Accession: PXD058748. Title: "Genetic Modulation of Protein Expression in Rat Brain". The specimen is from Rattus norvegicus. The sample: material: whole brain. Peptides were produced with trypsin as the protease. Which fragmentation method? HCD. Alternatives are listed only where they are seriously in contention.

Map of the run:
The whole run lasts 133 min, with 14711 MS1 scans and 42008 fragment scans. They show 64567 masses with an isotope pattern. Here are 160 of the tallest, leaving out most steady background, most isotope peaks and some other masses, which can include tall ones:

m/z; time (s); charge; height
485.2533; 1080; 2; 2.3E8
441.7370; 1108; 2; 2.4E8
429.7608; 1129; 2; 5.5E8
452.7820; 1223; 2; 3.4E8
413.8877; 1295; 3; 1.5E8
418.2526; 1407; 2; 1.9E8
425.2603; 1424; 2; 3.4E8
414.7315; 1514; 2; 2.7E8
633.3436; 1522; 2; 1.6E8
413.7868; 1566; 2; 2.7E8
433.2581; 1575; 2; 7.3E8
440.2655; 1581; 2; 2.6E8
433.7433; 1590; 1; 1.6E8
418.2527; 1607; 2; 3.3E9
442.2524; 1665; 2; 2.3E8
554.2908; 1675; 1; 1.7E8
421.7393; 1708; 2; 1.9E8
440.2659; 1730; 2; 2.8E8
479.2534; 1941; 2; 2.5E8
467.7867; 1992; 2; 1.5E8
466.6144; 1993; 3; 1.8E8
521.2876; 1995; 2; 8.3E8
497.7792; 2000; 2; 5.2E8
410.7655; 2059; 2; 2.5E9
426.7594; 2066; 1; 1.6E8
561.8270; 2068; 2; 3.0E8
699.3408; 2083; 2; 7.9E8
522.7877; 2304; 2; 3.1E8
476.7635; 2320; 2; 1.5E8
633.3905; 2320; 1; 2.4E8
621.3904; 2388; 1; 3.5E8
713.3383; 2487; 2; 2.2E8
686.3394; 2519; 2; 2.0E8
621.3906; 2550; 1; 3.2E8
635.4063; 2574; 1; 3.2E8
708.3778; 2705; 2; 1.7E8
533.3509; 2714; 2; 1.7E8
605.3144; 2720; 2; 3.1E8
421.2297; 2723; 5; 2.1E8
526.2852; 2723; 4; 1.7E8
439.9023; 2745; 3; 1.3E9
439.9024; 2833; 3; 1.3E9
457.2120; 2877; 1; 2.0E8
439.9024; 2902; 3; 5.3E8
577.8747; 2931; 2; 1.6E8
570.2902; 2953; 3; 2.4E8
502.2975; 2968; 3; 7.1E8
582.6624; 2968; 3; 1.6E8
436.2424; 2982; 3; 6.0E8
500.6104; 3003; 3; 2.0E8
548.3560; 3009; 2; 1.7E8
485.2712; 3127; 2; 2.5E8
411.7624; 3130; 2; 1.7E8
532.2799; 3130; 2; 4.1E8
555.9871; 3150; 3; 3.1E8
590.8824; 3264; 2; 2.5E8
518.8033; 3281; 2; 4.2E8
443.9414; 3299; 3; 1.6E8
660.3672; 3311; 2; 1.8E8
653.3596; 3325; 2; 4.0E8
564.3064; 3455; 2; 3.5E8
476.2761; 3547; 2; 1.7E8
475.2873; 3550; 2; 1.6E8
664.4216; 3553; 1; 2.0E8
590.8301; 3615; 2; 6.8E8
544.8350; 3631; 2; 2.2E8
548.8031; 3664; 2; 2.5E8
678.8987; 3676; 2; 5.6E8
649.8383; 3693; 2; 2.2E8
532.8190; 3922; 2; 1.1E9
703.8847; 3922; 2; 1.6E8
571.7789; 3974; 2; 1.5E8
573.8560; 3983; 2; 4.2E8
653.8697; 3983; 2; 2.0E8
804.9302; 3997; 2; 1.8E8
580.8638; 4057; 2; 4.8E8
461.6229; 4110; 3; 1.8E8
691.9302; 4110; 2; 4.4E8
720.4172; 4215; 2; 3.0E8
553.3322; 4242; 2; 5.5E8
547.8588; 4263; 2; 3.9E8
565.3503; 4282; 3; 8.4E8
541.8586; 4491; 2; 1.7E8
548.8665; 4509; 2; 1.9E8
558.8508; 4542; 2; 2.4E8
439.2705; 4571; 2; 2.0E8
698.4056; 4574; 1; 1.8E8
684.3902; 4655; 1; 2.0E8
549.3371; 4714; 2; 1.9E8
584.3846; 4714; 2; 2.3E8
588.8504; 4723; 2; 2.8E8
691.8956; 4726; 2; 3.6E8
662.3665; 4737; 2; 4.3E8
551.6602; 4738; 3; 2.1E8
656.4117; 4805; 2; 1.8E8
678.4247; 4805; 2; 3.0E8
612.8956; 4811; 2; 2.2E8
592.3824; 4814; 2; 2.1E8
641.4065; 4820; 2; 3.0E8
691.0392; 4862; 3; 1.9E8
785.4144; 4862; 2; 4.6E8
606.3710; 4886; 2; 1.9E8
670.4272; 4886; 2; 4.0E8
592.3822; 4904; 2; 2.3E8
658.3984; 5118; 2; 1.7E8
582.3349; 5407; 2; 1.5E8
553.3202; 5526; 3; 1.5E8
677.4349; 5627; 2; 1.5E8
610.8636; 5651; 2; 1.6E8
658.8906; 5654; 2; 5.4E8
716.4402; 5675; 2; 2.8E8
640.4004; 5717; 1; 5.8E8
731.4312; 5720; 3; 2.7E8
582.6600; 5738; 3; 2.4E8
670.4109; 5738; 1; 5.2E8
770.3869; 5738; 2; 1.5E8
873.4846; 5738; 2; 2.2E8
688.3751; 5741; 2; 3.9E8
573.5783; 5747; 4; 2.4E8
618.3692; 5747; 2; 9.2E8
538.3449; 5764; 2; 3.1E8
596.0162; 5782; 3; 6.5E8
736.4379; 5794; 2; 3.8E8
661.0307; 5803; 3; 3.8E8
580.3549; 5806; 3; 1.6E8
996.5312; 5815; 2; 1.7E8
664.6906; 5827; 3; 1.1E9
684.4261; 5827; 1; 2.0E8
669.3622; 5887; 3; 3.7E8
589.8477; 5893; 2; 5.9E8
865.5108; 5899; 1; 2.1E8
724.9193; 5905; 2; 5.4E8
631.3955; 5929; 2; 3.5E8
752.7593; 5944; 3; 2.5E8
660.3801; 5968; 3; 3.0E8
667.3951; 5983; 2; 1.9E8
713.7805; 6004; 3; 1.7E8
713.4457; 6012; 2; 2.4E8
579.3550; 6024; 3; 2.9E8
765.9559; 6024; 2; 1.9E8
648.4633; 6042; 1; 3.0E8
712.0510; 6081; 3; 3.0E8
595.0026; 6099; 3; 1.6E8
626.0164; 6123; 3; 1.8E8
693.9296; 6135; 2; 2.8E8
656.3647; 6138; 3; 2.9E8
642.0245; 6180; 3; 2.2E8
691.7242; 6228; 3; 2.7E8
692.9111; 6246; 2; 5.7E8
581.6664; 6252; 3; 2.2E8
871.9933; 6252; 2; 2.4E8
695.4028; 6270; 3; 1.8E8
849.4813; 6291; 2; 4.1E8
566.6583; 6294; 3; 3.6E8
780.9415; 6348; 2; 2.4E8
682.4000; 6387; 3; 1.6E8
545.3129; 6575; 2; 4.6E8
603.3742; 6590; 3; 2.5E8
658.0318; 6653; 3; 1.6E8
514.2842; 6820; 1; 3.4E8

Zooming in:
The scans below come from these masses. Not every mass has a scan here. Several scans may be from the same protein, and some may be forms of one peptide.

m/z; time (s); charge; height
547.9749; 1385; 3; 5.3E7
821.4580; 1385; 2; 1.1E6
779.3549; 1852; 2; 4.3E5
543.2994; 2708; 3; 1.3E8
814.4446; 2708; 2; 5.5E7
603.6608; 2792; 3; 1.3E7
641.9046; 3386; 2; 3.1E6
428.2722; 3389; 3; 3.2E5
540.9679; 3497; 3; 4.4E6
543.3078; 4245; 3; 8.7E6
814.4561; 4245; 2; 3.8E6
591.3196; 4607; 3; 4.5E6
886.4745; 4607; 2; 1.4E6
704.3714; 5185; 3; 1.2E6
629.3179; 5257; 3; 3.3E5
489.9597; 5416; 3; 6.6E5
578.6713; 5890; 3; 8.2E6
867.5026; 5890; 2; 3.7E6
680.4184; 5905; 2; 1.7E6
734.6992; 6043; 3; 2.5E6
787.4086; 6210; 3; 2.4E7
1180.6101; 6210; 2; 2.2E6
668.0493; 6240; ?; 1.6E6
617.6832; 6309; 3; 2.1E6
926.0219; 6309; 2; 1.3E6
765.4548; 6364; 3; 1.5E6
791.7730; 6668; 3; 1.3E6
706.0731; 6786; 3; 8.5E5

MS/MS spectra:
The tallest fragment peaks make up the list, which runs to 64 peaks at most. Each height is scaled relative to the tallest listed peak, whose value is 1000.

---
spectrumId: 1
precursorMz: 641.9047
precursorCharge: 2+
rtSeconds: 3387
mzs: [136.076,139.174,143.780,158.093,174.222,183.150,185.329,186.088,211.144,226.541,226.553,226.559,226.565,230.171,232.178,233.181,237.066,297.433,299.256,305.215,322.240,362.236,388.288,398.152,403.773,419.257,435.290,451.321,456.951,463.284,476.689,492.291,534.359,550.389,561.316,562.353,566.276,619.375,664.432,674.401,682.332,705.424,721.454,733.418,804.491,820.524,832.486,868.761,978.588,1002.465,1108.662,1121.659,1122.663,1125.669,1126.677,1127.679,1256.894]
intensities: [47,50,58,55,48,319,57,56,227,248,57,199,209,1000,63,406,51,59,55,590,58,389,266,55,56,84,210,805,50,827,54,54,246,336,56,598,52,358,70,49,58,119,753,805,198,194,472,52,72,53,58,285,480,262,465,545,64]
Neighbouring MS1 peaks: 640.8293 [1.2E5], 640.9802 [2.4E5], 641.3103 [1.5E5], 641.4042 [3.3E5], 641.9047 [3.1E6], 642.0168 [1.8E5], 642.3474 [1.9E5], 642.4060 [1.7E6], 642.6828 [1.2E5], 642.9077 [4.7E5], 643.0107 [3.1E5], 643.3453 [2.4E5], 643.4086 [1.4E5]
Assigned peaks: 451.32: y1, 550.39: y2, 664.43: y3, 721.45: y4, 820.52: y5, 362.24: b1, 463.28: b2, 562.35: b3, 619.38: b4, 733.42: b5, 832.49: b6, 435.29: a2, 534.36: a3, 705.42: a5, 804.49: a6, 305.22: whole tag
Sequences that fit:
1) [+304.2071]-GTVGNVK[+304.2071], probability 98%

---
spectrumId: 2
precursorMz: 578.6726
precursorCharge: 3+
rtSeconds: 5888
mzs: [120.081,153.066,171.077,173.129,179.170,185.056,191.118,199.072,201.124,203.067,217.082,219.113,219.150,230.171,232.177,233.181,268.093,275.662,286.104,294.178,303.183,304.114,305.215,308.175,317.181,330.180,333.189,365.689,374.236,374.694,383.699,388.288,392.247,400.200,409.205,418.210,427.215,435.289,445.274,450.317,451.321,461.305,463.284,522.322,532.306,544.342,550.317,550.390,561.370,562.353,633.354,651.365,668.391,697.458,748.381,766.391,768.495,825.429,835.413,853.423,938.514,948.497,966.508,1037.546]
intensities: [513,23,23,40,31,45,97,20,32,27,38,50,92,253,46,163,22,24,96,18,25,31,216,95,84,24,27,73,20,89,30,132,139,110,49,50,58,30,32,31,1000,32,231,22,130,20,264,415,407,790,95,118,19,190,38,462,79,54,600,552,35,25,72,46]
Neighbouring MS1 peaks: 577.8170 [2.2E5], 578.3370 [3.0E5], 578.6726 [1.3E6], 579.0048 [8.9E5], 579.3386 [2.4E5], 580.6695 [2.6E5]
Assigned peaks: 451.32: y1, 550.39: y2, 697.46: y3, 768.50: y4, 392.25: b1, 463.28: b2, 550.32: b3, 651.37: b4, 766.39: b5, 853.42: b6, 966.51: b7, 1037.55: b8, 445.27: b2-H2O, 532.31: b3-H2O, 633.35: b4-H2O, 748.38: b5-H2O, 835.41: b6-H2O, 948.50: b7-H2O, 435.29: a2, 522.32: a3, 825.43: a6, 938.51: a7, 173.13: int(SL-CO), 185.06: int(DS-H2O), 191.12: int(AF-CO), 199.07: int(TD-H2O), 201.12: int(SL), 203.07: int(DS), 217.08: int(TD), 219.11: int(AF), 286.10: int(STD-H2O), 304.11: int(STD), 120.08: imm(F), 305.22: whole tag
Sequences that fit:
1) [+304.2071]-SASTDSLAFVK[+304.2071], probability 99%

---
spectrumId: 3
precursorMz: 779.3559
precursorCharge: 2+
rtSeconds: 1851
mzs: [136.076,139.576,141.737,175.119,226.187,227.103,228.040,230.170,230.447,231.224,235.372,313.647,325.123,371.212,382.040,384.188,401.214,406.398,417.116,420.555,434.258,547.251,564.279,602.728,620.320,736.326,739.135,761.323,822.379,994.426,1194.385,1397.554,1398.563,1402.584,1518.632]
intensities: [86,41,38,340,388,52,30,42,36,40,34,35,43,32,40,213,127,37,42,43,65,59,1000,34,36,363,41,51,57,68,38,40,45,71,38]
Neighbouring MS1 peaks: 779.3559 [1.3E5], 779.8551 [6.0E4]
Assigned peaks: 175.12: y1, 401.21: y3, 564.28: y4, 736.33: y6, 434.26: b1, 620.32: b3, 822.38: b5, 994.43: b7, 384.19: y3-NH3, 547.25: y4-NH3, 227.10: int(PE), 136.08: imm(Y)
Sequences that fit:
1) [+304.2071]-EGESDGDYPER, probability 99%

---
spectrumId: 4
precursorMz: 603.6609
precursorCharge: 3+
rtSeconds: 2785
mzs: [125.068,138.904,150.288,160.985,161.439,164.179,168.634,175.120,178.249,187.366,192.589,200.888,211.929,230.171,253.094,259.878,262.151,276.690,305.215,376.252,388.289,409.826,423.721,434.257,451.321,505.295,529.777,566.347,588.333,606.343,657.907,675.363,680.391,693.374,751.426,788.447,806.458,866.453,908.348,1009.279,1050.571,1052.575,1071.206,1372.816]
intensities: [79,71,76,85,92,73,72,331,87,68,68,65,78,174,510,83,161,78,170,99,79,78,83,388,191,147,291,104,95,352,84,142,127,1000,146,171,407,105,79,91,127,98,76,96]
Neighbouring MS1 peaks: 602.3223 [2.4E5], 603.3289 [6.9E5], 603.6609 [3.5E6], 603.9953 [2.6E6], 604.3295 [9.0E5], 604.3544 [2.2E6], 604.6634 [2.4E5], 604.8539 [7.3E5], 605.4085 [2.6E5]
Assigned peaks: 451.32: y1, 566.35: y2, 680.39: y3, 751.43: y4, 866.45: y5, 434.26: b1, 505.30: b2, 606.34: b3, 693.37: b4, 806.46: b5, 529.78: b7(2+), 588.33: b3-H2O, 675.36: b4-H2O, 788.45: b5-H2O, 253.09: int(HD), 305.22: whole tag
Sequences that fit:
1) [+304.2071]-EATSLHDANDK[+304.2071], probability 99%

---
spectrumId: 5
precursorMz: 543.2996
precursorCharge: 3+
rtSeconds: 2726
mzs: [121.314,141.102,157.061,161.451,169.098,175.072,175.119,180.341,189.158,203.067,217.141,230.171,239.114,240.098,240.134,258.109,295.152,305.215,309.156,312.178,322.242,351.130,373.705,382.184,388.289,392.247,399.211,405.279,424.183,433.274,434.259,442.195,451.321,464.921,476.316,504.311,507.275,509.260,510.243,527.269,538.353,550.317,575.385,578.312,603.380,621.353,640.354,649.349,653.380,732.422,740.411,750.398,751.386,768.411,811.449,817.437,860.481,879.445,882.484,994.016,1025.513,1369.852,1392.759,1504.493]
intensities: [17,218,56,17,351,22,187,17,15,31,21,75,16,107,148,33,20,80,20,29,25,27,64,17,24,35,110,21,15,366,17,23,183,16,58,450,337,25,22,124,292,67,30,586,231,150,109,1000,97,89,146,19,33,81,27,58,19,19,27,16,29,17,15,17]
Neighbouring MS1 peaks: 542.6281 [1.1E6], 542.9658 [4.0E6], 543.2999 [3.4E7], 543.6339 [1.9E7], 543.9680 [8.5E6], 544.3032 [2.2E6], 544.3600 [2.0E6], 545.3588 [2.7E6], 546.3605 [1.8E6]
Assigned peaks: 175.12: y1, 312.18: y2, 399.21: y3, 527.27: y4, 640.35: y5, 768.41: y6, 1025.51: y8, 433.27: b1, 504.31: b2, 603.38: b3, 732.42: b4, 860.48: b5, 295.15: y2-NH3, 382.18: y3-NH3, 509.26: y4-H2O, 510.24: y4-NH3, 750.40: y6-H2O, 751.39: y6-NH3, 879.45: y7-NH3, 405.28: a1, 476.32: a2, 575.39: a3, 305.22: whole tag
Sequences that fit:
1) [+304.2071]-QAVEQQIQSHR, probability 99%

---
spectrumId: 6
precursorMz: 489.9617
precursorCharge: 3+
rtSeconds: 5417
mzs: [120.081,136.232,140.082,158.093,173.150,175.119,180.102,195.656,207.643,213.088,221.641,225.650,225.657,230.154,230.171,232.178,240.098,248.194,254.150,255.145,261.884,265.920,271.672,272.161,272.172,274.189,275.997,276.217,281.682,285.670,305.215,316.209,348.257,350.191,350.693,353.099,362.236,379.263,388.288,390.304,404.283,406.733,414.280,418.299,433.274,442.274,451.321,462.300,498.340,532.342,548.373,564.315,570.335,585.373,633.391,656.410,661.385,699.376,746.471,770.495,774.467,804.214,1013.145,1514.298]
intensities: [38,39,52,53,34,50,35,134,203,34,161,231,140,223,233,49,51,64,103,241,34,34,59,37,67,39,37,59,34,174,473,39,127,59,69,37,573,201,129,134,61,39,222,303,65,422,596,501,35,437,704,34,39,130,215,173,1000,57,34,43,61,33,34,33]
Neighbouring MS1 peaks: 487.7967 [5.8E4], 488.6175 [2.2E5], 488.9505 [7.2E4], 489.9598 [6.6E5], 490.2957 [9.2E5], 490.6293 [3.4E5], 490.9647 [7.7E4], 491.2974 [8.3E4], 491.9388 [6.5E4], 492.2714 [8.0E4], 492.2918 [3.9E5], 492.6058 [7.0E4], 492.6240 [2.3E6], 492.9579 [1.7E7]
Assigned peaks: 175.12: y1, 272.17: y2, 498.34: y4, 585.37: y5, 656.41: y6, 442.27: b1, 221.64: b1(2+), 570.34: b2, 285.67: b2(2+), 699.38: b3, 350.19: b3(2+), 406.73: b4(2+), 158.09: y1-NH3, 255.15: y2-NH3, 414.28: a1, 305.22: whole tag
Sequences that fit:
1) [+304.2071]-HQELASLLPR, probability 99%

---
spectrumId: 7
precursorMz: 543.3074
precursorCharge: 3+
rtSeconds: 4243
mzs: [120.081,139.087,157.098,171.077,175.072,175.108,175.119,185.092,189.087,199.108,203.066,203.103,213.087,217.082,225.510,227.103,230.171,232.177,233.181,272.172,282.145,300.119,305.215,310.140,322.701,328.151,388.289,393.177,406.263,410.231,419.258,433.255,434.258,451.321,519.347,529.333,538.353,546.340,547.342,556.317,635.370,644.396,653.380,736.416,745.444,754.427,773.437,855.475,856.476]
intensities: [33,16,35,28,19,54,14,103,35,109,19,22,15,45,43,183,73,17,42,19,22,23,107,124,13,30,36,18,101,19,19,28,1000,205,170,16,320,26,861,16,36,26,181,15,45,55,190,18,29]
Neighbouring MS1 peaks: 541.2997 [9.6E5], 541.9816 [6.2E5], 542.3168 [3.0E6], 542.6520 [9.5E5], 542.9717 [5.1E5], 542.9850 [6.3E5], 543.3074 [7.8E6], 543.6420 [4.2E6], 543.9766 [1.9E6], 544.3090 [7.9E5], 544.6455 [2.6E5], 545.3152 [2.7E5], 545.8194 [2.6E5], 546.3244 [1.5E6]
Assigned peaks: 451.32: y1, 538.35: y2, 653.38: y3, 754.43: y4, 855.48: y5, 434.26: b1, 547.34: b2, 644.40: b3, 773.44: b4, 635.37: y3-H2O, 736.42: y4-H2O, 529.33: b2-H2O, 856.48: b5-H2O, 406.26: a1, 519.35: a2, 745.44: a4, 175.07: int(DS-CO), 175.11: int(TT-CO), 185.09: int(TT-H2O), 189.09: int(TD-CO), 199.11: int(PE-CO), 203.07: int(DS), 203.10: int(TT), 217.08: int(TD), 227.10: int(PE), 310.14: int(PET-H2O), 328.15: int(PET), 305.22: whole tag
Sequences that fit:
1) [+304.2071]-EIPETTDSK[+304.2071], probability 99%

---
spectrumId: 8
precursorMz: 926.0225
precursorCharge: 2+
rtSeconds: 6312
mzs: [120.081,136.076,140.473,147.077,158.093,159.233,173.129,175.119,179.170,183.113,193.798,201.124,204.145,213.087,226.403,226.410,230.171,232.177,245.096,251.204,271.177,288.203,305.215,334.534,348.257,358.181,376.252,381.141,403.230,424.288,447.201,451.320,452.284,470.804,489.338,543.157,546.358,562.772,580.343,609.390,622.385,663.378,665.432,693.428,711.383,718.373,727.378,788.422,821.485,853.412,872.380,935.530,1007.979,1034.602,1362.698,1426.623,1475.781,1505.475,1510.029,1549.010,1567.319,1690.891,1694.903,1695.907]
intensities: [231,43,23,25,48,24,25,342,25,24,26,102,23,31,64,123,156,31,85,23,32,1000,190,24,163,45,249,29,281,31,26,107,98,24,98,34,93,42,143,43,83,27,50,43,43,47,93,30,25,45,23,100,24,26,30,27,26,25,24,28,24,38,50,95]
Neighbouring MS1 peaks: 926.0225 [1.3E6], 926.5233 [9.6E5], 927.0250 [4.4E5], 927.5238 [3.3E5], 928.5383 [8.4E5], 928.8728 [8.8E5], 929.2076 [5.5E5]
Assigned peaks: 175.12: y1, 288.20: y2, 403.23: y3, 718.37: y6, 1362.70: y12, 1475.78: y13, 376.25: b1, 489.34: b2, 546.36: b3, 693.43: b4, 821.49: b5, 935.53: b6, 1034.60: b7, 158.09: y1-NH3, 271.18: y2-NH3, 348.26: a1, 665.43: a4, 173.13: int(VT-CO), 183.11: int(VT-H2O), 201.12: int(VT), 447.20: int(GFQN), 120.08: imm(F), 305.22: whole tag
Sequences that fit:
1) [+304.2071]-ALGFQNVVTVDDLR, probability 99%

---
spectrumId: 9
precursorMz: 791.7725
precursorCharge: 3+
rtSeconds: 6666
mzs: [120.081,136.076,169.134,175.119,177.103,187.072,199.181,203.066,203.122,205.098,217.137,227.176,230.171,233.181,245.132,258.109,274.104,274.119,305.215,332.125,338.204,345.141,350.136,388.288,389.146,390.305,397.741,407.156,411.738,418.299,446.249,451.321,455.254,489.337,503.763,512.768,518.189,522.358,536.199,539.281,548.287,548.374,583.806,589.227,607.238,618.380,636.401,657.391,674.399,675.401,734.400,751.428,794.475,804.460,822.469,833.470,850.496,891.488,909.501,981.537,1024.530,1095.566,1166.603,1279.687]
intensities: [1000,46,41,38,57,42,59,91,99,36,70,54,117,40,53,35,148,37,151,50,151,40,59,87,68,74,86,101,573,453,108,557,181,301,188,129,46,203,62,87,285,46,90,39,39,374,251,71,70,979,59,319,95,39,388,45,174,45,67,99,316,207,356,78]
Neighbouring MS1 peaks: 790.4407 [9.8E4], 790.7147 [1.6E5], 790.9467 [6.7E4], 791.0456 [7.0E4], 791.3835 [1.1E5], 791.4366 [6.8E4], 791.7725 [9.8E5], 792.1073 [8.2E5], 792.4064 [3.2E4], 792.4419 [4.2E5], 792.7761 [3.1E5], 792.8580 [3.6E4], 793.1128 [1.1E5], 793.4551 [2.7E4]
Assigned peaks: 451.32: y1, 522.36: y2, 636.40: y3, 751.43: y4, 850.50: y5, 981.54: y6, 418.30: b1, 489.34: b2, 618.38: b3, 675.40: b4, 822.47: b5, 909.50: b6, 1024.53: b7, 1095.57: b8, 1166.60: b9, 1279.69: b10, 734.40: y4-NH3, 833.47: y5-NH3, 657.39: b4-H2O, 804.46: b5-H2O, 891.49: b6-H2O, 390.31: a1, 794.48: a5, 177.10: int(GF-CO), 187.07: int(EG), 199.18: int(LI-CO), 203.07: int(SD), 205.10: int(GF), 217.14: int(IM-CO), 227.18: int(LI), 245.13: int(IM), 258.11: int(AEG), 274.10: int(SDA), 332.13: int(FSD-H2O), 345.14: int(SDAA), 350.14: int(FSD), 407.16: int(GFSD), 120.08: imm(F), 305.22: whole tag
Sequences that fit:
1) [+304.2071]-IAEGFSDAALIMVDNAK[+304.2071], probability 99%

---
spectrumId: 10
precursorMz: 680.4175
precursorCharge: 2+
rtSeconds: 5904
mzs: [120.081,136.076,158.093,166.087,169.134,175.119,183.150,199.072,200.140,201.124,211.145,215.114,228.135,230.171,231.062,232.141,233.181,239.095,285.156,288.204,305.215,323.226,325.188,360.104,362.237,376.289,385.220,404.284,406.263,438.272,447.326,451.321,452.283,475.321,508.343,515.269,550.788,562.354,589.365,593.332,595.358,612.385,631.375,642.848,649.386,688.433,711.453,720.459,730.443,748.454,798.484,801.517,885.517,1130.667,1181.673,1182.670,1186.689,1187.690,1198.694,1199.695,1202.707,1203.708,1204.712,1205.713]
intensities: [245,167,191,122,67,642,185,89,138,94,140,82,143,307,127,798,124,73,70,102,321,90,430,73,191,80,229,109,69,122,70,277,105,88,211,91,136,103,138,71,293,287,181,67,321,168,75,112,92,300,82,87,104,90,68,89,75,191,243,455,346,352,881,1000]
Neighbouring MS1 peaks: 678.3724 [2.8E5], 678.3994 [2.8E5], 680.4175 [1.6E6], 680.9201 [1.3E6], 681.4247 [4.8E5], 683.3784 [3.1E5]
Assigned peaks: 175.12: y1, 288.20: y2, 612.39: y5, 711.45: y6, 798.48: y7, 885.52: y8, 362.24: b1, 475.32: b2, 562.35: b3, 649.39: b4, 748.45: b5, 158.09: y1-NH3, 385.22: y3-NH3, 595.36: y5-NH3, 631.38: b4-H2O, 730.44: b5-H2O, 447.33: a2, 720.46: a5, 325.19: int(PIN), 438.27: int(PINL), 305.22: whole tag
Sequences that fit:
1) [+304.2071]-GISSVPINLR, probability 99%

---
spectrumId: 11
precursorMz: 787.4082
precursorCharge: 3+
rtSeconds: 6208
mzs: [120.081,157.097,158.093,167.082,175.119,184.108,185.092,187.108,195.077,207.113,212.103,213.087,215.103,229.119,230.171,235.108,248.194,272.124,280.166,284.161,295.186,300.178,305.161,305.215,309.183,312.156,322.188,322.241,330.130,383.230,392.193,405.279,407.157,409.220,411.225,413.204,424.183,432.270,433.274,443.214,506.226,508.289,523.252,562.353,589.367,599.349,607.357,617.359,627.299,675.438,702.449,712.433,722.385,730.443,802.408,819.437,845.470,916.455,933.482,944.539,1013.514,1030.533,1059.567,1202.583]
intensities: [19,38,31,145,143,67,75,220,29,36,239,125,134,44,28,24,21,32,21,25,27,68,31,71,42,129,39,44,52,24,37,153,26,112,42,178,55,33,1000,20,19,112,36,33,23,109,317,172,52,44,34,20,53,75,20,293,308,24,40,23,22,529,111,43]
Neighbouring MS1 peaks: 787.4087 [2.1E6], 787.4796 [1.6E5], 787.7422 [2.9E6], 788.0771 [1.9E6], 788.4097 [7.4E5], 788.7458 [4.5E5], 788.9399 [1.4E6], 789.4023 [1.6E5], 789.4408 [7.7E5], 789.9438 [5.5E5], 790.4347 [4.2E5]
Assigned peaks: 175.12: y1, 322.19: y2, 409.22: y3, 508.29: y4, 607.36: y5, 722.39: y6, 819.44: y7, 933.48: y8, 1030.53: y9, 1202.58: y11, 433.27: b1, 617.36: b3, 730.44: b4, 845.47: b5, 944.54: b6, 1059.57: b7, 158.09: y1-NH3, 305.16: y2-NH3, 392.19: y3-NH3, 802.41: y7-NH3, 916.46: y8-NH3, 1013.51: y9-NH3, 599.35: b3-H2O, 712.43: b4-H2O, 405.28: a1, 589.37: a3, 702.45: a4, 157.10: int(VG), 167.08: int(PS-H2O), 184.11: int(PN-CO), 185.09: int(PS), 187.11: int(VS), 207.11: int(SF-CO), 212.10: int(PN), 213.09: int(DP), 215.10: int(DV), 229.12: int(LD), 235.11: int(SF), 272.12: int(DVG), 312.16: int(PDV), 330.13: int(DVD), 411.23: int(PDVV), 413.20: int(PSLD), 424.18: int(DPNP), 443.21: int(LDVD), 523.25: int(PNPDV), 627.30: int(PSLDVD), 120.08: imm(F), 305.22: whole tag
Sequences that fit:
1) [+304.2071]-QPSLDVDVGDPNPDVVSFR, probability 99%

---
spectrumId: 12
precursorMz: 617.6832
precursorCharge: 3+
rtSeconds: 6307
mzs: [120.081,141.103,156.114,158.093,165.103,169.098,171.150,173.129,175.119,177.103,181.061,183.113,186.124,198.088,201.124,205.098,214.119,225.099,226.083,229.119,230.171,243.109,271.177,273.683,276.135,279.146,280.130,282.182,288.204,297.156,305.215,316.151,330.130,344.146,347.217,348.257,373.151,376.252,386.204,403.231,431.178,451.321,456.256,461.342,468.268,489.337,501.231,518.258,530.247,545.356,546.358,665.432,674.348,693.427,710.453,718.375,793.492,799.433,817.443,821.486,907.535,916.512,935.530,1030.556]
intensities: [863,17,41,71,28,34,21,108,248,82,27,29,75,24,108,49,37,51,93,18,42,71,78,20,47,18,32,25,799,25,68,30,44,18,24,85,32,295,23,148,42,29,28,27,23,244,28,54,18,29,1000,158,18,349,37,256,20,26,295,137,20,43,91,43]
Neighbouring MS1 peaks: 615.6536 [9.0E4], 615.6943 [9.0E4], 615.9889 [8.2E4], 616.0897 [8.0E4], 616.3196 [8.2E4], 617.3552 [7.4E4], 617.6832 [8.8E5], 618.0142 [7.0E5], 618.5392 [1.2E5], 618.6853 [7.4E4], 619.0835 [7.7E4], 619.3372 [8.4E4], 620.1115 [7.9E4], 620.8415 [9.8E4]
The same neutral mass as scan 8, at another charge and at about the same time. The peaks in common include that scan's b3, b4, b5, b6, y1, y2, y3 and y6.
Assigned peaks: 175.12: y1, 288.20: y2, 403.23: y3, 518.26: y4, 718.38: y6, 817.44: y7, 916.51: y8, 1030.56: y9, 376.25: b1, 489.34: b2, 546.36: b3, 693.43: b4, 821.49: b5, 935.53: b6, 158.09: y1-NH3, 271.18: y2-NH3, 386.20: y3-NH3, 501.23: y4-NH3, 799.43: y7-H2O, 348.26: a1, 461.34: a2, 665.43: a4, 793.49: a5, 907.54: a6, 173.13: int(VT-CO), 177.10: int(GF-CO), 183.11: int(VT-H2O), 186.12: int(NV-CO), 201.12: int(VT), 205.10: int(GF), 214.12: int(NV), 229.12: int(DL), 243.11: int(QN), 276.14: int(FQ), 316.15: int(TVD), 330.13: int(VDD), 344.15: int(DDL), 431.18: int(TVDD), 120.08: imm(F), 305.22: whole tag
Sequences that fit:
1) [+304.2071]-ALGFQNVVTVDDLR, probability 99%

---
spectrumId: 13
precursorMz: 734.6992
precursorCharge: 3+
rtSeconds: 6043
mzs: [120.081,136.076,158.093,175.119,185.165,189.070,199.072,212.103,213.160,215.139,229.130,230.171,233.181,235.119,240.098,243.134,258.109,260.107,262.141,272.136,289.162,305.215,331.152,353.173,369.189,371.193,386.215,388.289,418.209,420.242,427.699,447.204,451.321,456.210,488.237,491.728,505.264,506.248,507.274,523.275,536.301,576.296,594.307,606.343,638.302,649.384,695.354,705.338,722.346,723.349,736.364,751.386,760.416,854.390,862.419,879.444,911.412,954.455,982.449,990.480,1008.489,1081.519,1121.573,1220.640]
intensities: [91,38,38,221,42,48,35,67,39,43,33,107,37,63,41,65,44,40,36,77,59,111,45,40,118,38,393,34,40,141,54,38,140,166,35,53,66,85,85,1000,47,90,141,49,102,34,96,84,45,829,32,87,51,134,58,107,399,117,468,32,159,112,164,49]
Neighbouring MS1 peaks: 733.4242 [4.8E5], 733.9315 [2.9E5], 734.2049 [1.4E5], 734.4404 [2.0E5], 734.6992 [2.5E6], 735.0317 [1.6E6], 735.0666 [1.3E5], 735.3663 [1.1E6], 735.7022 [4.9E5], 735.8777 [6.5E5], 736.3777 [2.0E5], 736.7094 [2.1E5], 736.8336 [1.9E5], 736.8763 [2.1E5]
Assigned peaks: 175.12: y1, 289.16: y2, 386.22: y3, 523.28: y4, 262.14: y4(2+), 638.30: y5, 751.39: y6, 879.44: y7, 1008.49: y8, 1121.57: y9, 1220.64: y10, 420.24: b1, 507.27: b2, 594.31: b3, 723.35: b4, 854.39: b5, 911.41: b6, 982.45: b7, 1081.52: b8, 158.09: y1-NH3, 272.14: y2-NH3, 369.19: y3-NH3, 505.26: y4-H2O, 506.25: y4-NH3, 862.42: y7-NH3, 990.48: y8-H2O, 576.30: b3-H2O, 705.34: b4-H2O, 695.35: a4, 954.46: a7, 185.17: int(VL-CO), 189.07: int(MG), 212.10: int(PN), 213.16: int(VL), 215.14: int(LE-CO), 235.12: int(HP), 240.10: int(EQ-H2O), 243.13: int(LE), 258.11: int(EQ), 260.11: int(MGA), 371.19: int(LEQ), 305.22: whole tag
Sequences that fit:
1) [+304.2071]-DSSEMGAVLEQLDHPNR, probability 99%

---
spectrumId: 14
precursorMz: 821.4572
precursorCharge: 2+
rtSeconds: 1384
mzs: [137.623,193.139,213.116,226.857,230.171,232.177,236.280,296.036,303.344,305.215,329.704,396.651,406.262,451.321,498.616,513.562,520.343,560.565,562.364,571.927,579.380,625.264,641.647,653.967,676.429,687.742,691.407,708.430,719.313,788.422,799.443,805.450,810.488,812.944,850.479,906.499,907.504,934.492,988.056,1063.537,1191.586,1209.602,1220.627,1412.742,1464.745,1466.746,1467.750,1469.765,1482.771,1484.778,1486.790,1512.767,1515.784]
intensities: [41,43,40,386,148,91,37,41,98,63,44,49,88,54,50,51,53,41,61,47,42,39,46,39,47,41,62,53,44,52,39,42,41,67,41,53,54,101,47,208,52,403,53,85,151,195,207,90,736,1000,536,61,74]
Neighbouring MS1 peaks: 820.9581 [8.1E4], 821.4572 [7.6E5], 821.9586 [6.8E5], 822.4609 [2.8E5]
Assigned peaks: 451.32: y1, 579.38: y2, 406.26: b1, 562.36: b2, 691.41: b3, 805.45: b4, 934.49: b5, 1063.54: b6, 1191.59: b7, 788.42: b4-NH3, 906.50: a5, 812.94: prec-NH3(2+), 305.22: whole tag, 907.50: a5 isotope
Sequences that fit:
1) [+304.2071]-TRENEEQK[+304.2071], probability 90%

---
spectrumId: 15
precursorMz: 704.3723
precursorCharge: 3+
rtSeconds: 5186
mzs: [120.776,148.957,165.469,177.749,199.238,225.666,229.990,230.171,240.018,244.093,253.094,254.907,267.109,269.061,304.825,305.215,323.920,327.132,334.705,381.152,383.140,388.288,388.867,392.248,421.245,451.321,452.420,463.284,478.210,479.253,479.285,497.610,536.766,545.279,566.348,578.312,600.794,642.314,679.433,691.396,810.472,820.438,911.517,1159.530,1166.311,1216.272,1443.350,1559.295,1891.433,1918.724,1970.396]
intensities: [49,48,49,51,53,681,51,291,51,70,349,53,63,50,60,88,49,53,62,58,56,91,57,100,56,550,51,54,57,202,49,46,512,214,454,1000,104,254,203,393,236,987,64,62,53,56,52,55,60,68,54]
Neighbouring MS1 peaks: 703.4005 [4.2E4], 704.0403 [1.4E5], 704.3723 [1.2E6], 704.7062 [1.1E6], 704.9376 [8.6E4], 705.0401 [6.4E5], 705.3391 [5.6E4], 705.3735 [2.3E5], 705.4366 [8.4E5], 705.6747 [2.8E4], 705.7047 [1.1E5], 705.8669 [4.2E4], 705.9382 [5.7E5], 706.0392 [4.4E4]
Assigned peaks: 451.32: y1, 566.35: y2, 679.43: y3, 810.47: y4, 911.52: y5, 392.25: b1, 463.28: b2, 578.31: b3, 691.40: b4, 820.44: b5, 479.25: b6(2+), 536.77: b7(2+), 600.79: b8(2+), 642.31: b9-H2O(2+), 244.09: int(DQ), 253.09: int(HD), 267.11: int(EH), 381.15: int(HDQ), 305.22: whole tag
Sequences that fit:
1) [+304.2071]-SADLEHDQTMLDK[+304.2071], probability 99%

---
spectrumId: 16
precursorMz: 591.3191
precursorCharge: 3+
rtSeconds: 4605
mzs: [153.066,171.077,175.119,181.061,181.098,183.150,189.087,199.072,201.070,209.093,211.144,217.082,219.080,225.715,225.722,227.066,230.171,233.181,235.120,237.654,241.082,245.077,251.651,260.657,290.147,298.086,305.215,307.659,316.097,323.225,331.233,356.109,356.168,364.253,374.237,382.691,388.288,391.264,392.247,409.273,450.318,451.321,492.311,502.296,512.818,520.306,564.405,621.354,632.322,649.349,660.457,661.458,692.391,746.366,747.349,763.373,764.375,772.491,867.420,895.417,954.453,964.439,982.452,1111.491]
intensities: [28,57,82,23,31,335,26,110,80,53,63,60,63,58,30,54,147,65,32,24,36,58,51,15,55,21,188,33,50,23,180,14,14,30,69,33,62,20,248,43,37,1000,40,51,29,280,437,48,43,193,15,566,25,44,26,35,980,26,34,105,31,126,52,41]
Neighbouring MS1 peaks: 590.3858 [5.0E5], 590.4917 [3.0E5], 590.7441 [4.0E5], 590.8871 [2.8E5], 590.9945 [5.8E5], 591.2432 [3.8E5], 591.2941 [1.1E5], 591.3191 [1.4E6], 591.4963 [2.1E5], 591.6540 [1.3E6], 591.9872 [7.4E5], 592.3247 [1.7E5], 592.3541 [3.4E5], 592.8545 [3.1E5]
Assigned peaks: 451.32: y1, 564.41: y2, 661.46: y3, 331.23: y3(2+), 392.25: b1, 520.31: b2, 649.35: b3, 764.38: b4, 895.42: b5, 982.45: b6, 1111.49: b7, 772.49: y4-H2O, 502.30: b2-H2O, 632.32: b3-NH3, 746.37: b4-H2O, 747.35: b4-NH3, 964.44: b6-H2O, 364.25: a1, 492.31: a2, 621.35: a3, 867.42: a5, 954.45: a6, 183.15: int(PL-CO), 189.09: int(SE-CO), 199.07: int(SE-H2O), 201.07: int(MS-H2O), 211.14: int(PL), 217.08: int(SE), 219.08: int(MS), 227.07: int(ED-H2O), 245.08: int(ED), 305.22: whole tag
Sequences that fit:
1) [+304.2071]-SQEDMSEPLK[+304.2071], probability 99%

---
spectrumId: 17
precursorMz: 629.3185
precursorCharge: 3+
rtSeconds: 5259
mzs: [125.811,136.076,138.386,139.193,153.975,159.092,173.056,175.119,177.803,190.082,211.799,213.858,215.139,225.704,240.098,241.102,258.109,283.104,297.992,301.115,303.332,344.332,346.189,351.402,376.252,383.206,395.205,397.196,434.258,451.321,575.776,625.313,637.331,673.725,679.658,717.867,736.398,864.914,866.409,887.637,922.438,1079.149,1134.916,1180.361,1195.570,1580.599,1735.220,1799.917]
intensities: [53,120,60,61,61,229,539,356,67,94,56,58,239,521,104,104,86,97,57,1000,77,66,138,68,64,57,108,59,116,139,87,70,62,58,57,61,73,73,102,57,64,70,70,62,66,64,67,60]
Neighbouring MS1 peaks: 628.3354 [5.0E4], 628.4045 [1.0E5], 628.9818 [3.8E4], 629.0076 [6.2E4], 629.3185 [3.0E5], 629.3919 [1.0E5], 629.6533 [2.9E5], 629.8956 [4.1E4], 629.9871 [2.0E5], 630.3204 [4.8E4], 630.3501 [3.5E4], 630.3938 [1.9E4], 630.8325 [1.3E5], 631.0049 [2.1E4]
Assigned peaks: 175.12: y1, 395.21: y3, 637.33: y5, 736.40: y6, 1195.57: y10, 346.19: b3(2+), 575.78: b7(2+), 625.31: b8(2+), 136.08: imm(Y), 159.09: imm(W)
Sequences that fit:
1) [+304.2071]-RDDGSWEVIEGYR, probability 90%

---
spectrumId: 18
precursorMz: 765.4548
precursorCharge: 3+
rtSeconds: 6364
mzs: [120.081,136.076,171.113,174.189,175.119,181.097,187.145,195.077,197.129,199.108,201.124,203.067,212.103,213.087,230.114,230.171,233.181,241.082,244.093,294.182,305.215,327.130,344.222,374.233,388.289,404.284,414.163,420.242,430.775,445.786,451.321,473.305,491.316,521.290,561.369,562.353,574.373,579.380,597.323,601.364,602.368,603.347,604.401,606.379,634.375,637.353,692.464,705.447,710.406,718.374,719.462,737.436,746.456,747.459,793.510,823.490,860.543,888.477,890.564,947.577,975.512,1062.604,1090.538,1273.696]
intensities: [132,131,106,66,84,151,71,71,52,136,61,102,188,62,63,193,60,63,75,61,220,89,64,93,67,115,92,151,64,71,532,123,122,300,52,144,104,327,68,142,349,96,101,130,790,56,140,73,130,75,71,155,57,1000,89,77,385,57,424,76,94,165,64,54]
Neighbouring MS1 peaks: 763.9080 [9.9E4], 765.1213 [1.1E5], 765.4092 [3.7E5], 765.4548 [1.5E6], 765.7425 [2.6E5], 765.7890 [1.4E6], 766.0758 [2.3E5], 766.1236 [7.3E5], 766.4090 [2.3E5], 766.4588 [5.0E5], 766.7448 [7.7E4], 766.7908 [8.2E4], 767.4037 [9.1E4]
Assigned peaks: 451.32: y1, 579.38: y2, 692.46: y3, 793.51: y4, 890.56: y5, 445.79: y5(2+), 420.24: b1, 521.29: b2, 634.38: b3, 747.46: b4, 860.54: b5, 947.58: b6, 1062.60: b7, 561.37: y2-H2O, 562.35: y2-NH3, 1273.70: b9-H2O, 606.38: a3, 719.46: a4, 171.11: int(PT-CO), 181.10: int(PT-H2O), 199.11: int(PT), 201.12: int(LS), 203.07: int(SD), 212.10: int(QT-H2O), 230.11: int(QT), 244.09: int(DQ), 305.22: whole tag
Sequences that fit:
1) [+304.2071]-DTILLSDQTLPTIQK[+304.2071], probability 99%

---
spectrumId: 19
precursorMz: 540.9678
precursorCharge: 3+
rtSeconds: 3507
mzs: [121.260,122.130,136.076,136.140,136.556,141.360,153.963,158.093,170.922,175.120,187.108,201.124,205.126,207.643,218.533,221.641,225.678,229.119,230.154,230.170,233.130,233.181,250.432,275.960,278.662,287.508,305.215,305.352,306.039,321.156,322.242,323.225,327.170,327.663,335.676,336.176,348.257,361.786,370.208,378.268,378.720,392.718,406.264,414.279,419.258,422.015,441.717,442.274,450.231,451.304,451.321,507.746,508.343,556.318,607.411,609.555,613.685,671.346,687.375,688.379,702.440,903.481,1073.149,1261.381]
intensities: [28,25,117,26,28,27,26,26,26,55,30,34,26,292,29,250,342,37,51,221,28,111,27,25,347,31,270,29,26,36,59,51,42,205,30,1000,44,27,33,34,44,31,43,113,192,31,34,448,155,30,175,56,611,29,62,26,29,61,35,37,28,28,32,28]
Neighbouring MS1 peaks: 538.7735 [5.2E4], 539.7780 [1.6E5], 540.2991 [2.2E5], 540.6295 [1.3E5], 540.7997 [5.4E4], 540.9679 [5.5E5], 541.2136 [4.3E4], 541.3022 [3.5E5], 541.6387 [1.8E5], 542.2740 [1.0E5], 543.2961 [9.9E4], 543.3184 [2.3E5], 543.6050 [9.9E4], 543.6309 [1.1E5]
Assigned peaks: 451.32: y1, 508.34: y2, 607.41: y3, 442.27: b1, 221.64: b1(2+), 556.32: b2, 278.66: b2(2+), 671.35: b3, 336.18: b3(2+), 392.72: b4(2+), 450.23: b5(2+), 507.75: b6(2+), 327.17: b3-H2O(2+), 327.66: b3-NH3(2+), 441.72: b5-NH3(2+), 414.28: a1, 201.12: int(DL-CO), 229.12: int(DL), 305.22: whole tag
Sequences that fit:
1) [+304.2071]-HNDLDDVGK[+304.2071], probability 99%

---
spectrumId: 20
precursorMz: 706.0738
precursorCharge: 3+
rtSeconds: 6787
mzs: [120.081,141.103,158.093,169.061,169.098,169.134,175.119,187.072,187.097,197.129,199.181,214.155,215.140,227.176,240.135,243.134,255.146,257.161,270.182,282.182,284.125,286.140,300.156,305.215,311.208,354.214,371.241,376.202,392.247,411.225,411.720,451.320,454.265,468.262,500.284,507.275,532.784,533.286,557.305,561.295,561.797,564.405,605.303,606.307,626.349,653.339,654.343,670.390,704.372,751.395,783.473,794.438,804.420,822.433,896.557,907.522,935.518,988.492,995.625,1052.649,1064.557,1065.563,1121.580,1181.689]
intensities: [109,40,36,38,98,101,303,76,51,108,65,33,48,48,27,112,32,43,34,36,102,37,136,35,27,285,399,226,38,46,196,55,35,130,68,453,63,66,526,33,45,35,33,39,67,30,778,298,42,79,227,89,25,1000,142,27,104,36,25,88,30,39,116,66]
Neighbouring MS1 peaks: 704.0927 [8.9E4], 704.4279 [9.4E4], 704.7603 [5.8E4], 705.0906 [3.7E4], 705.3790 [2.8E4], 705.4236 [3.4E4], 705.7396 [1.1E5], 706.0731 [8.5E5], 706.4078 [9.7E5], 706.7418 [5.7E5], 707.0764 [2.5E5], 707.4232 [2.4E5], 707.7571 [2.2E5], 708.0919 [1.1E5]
Assigned peaks: 175.12: y1, 371.24: y3, 500.28: y4, 557.31: y5, 670.39: y6, 783.47: y7, 896.56: y8, 995.63: y9, 1052.65: y10, 1181.69: y11, 392.25: b1, 507.28: b2, 654.34: b3, 751.40: b4, 822.43: b5, 935.52: b6, 1064.56: b7, 1121.58: b8, 158.09: y1-NH3, 257.16: y2-NH3, 354.21: y3-NH3, 804.42: b5-H2O, 626.35: a3, 794.44: a5, 907.52: a6, 141.10: int(PA-CO), 169.06: int(EG-H2O), 169.10: int(PA), 169.13: int(PV-CO), 187.07: int(EG), 197.13: int(PV), 199.18: int(LL-CO), 215.14: int(IE-CO), 227.18: int(LL), 243.13: int(IE), 270.18: int(GVL), 282.18: int(PAI), 284.13: int(GEP), 286.14: int(EGV), 300.16: int(IEG), 411.23: int(PAIE), 120.08: imm(F), 305.22: whole tag, 1065.56: b7 isotope
Sequences that fit:
1) [+304.2071]-SDFPAIEGVLLLGEPVR, probability 99%

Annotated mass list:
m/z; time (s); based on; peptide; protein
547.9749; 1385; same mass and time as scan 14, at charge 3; [+304.2071]-TRENEEQK[+304.2071]; Glud1
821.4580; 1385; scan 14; [+304.2071]-TRENEEQK[+304.2071]; Glud1
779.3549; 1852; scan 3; [+304.2071]-EGESDGDYPER; Htatsf1
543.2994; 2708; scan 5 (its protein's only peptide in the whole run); [+304.2071]-QAVEQQIQSHR; Kif5b (rests on one peptide)
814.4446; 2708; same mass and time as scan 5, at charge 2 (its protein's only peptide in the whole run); [+304.2071]-QAVEQQIQSHR; Kif5b (rests on one peptide)
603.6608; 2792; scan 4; [+304.2071]-EATSLHDANDK[+304.2071]; Ppfia3
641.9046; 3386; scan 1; [+304.2071]-GTVGNVK[+304.2071]; Htatsf1
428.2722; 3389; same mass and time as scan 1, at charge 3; [+304.2071]-GTVGNVK[+304.2071]; Htatsf1
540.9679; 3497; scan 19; [+304.2071]-HNDLDDVGK[+304.2071]; Aars1
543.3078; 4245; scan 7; [+304.2071]-EIPETTDSK[+304.2071]; Htatsf1
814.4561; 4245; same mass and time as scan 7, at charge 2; [+304.2071]-EIPETTDSK[+304.2071]; Htatsf1
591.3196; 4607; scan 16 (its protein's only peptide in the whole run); [+304.2071]-SQEDMSEPLK[+304.2071]; Clasp2 (rests on one peptide)
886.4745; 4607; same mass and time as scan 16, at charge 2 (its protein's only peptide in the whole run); [+304.2071]-SQEDMSEPLK[+304.2071]; Clasp2 (rests on one peptide)
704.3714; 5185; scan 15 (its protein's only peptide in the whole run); [+304.2071]-SADLEHDQTMLDK[+304.2071]; Clasp1 (rests on one peptide)
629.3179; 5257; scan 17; [+304.2071]-RDDGSWEVIEGYR; Glud1
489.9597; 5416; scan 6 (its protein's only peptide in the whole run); [+304.2071]-HQELASLLPR; Nol6 (rests on one peptide)
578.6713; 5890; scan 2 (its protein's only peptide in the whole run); [+304.2071]-SASTDSLAFVK[+304.2071]; Crat (rests on one peptide)
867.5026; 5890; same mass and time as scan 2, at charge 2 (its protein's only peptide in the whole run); [+304.2071]-SASTDSLAFVK[+304.2071]; Crat (rests on one peptide)
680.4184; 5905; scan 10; [+304.2071]-GISSVPINLR; Dnm3
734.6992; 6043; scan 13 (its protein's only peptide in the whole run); [+304.2071]-DSSEMGAVLEQLDHPNR; Pcdh17 (rests on one peptide)
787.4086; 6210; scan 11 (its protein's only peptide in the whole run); [+304.2071]-QPSLDVDVGDPNPDVVSFR; Pde1b (rests on one peptide)
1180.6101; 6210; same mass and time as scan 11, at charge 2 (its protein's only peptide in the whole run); [+304.2071]-QPSLDVDVGDPNPDVVSFR; Pde1b (rests on one peptide)
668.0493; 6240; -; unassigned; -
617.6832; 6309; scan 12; [+304.2071]-ALGFQNVVTVDDLR; Hdhd5
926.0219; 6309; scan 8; [+304.2071]-ALGFQNVVTVDDLR; Hdhd5
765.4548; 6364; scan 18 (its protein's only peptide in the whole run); [+304.2071]-DTILLSDQTLPTIQK[+304.2071]; Ccdc149 (rests on one peptide)
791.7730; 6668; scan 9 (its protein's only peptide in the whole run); [+304.2071]-IAEGFSDAALIMVDNAK[+304.2071]; Emc8 (rests on one peptide)
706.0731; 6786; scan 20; [+304.2071]-SDFPAIEGVLLLGEPVR; Hdhd5

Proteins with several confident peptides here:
- Scans 1, 3 and 7: 3 peptides of 17S U2 SnRNP complex component HTATSF1 (Htatsf1, A6KSQ2). These scans cover residues 104-112, 452-462 and 747-753 of its 776 residues.
- Scans 8, 12 and 20: 2 peptides of Haloacid dehalogenase like hydrolase domain containing 5 (Hdhd5, D3ZQB6). These scans cover residues 190-203 and 225-241 of its 422 residues.
- Scans 14 and 17: 2 peptides of Glutamate dehydrogenase 1, mitochondrial (Glud1, P10860). These scans cover residues 91-98 and 124-136 of its 558 residues.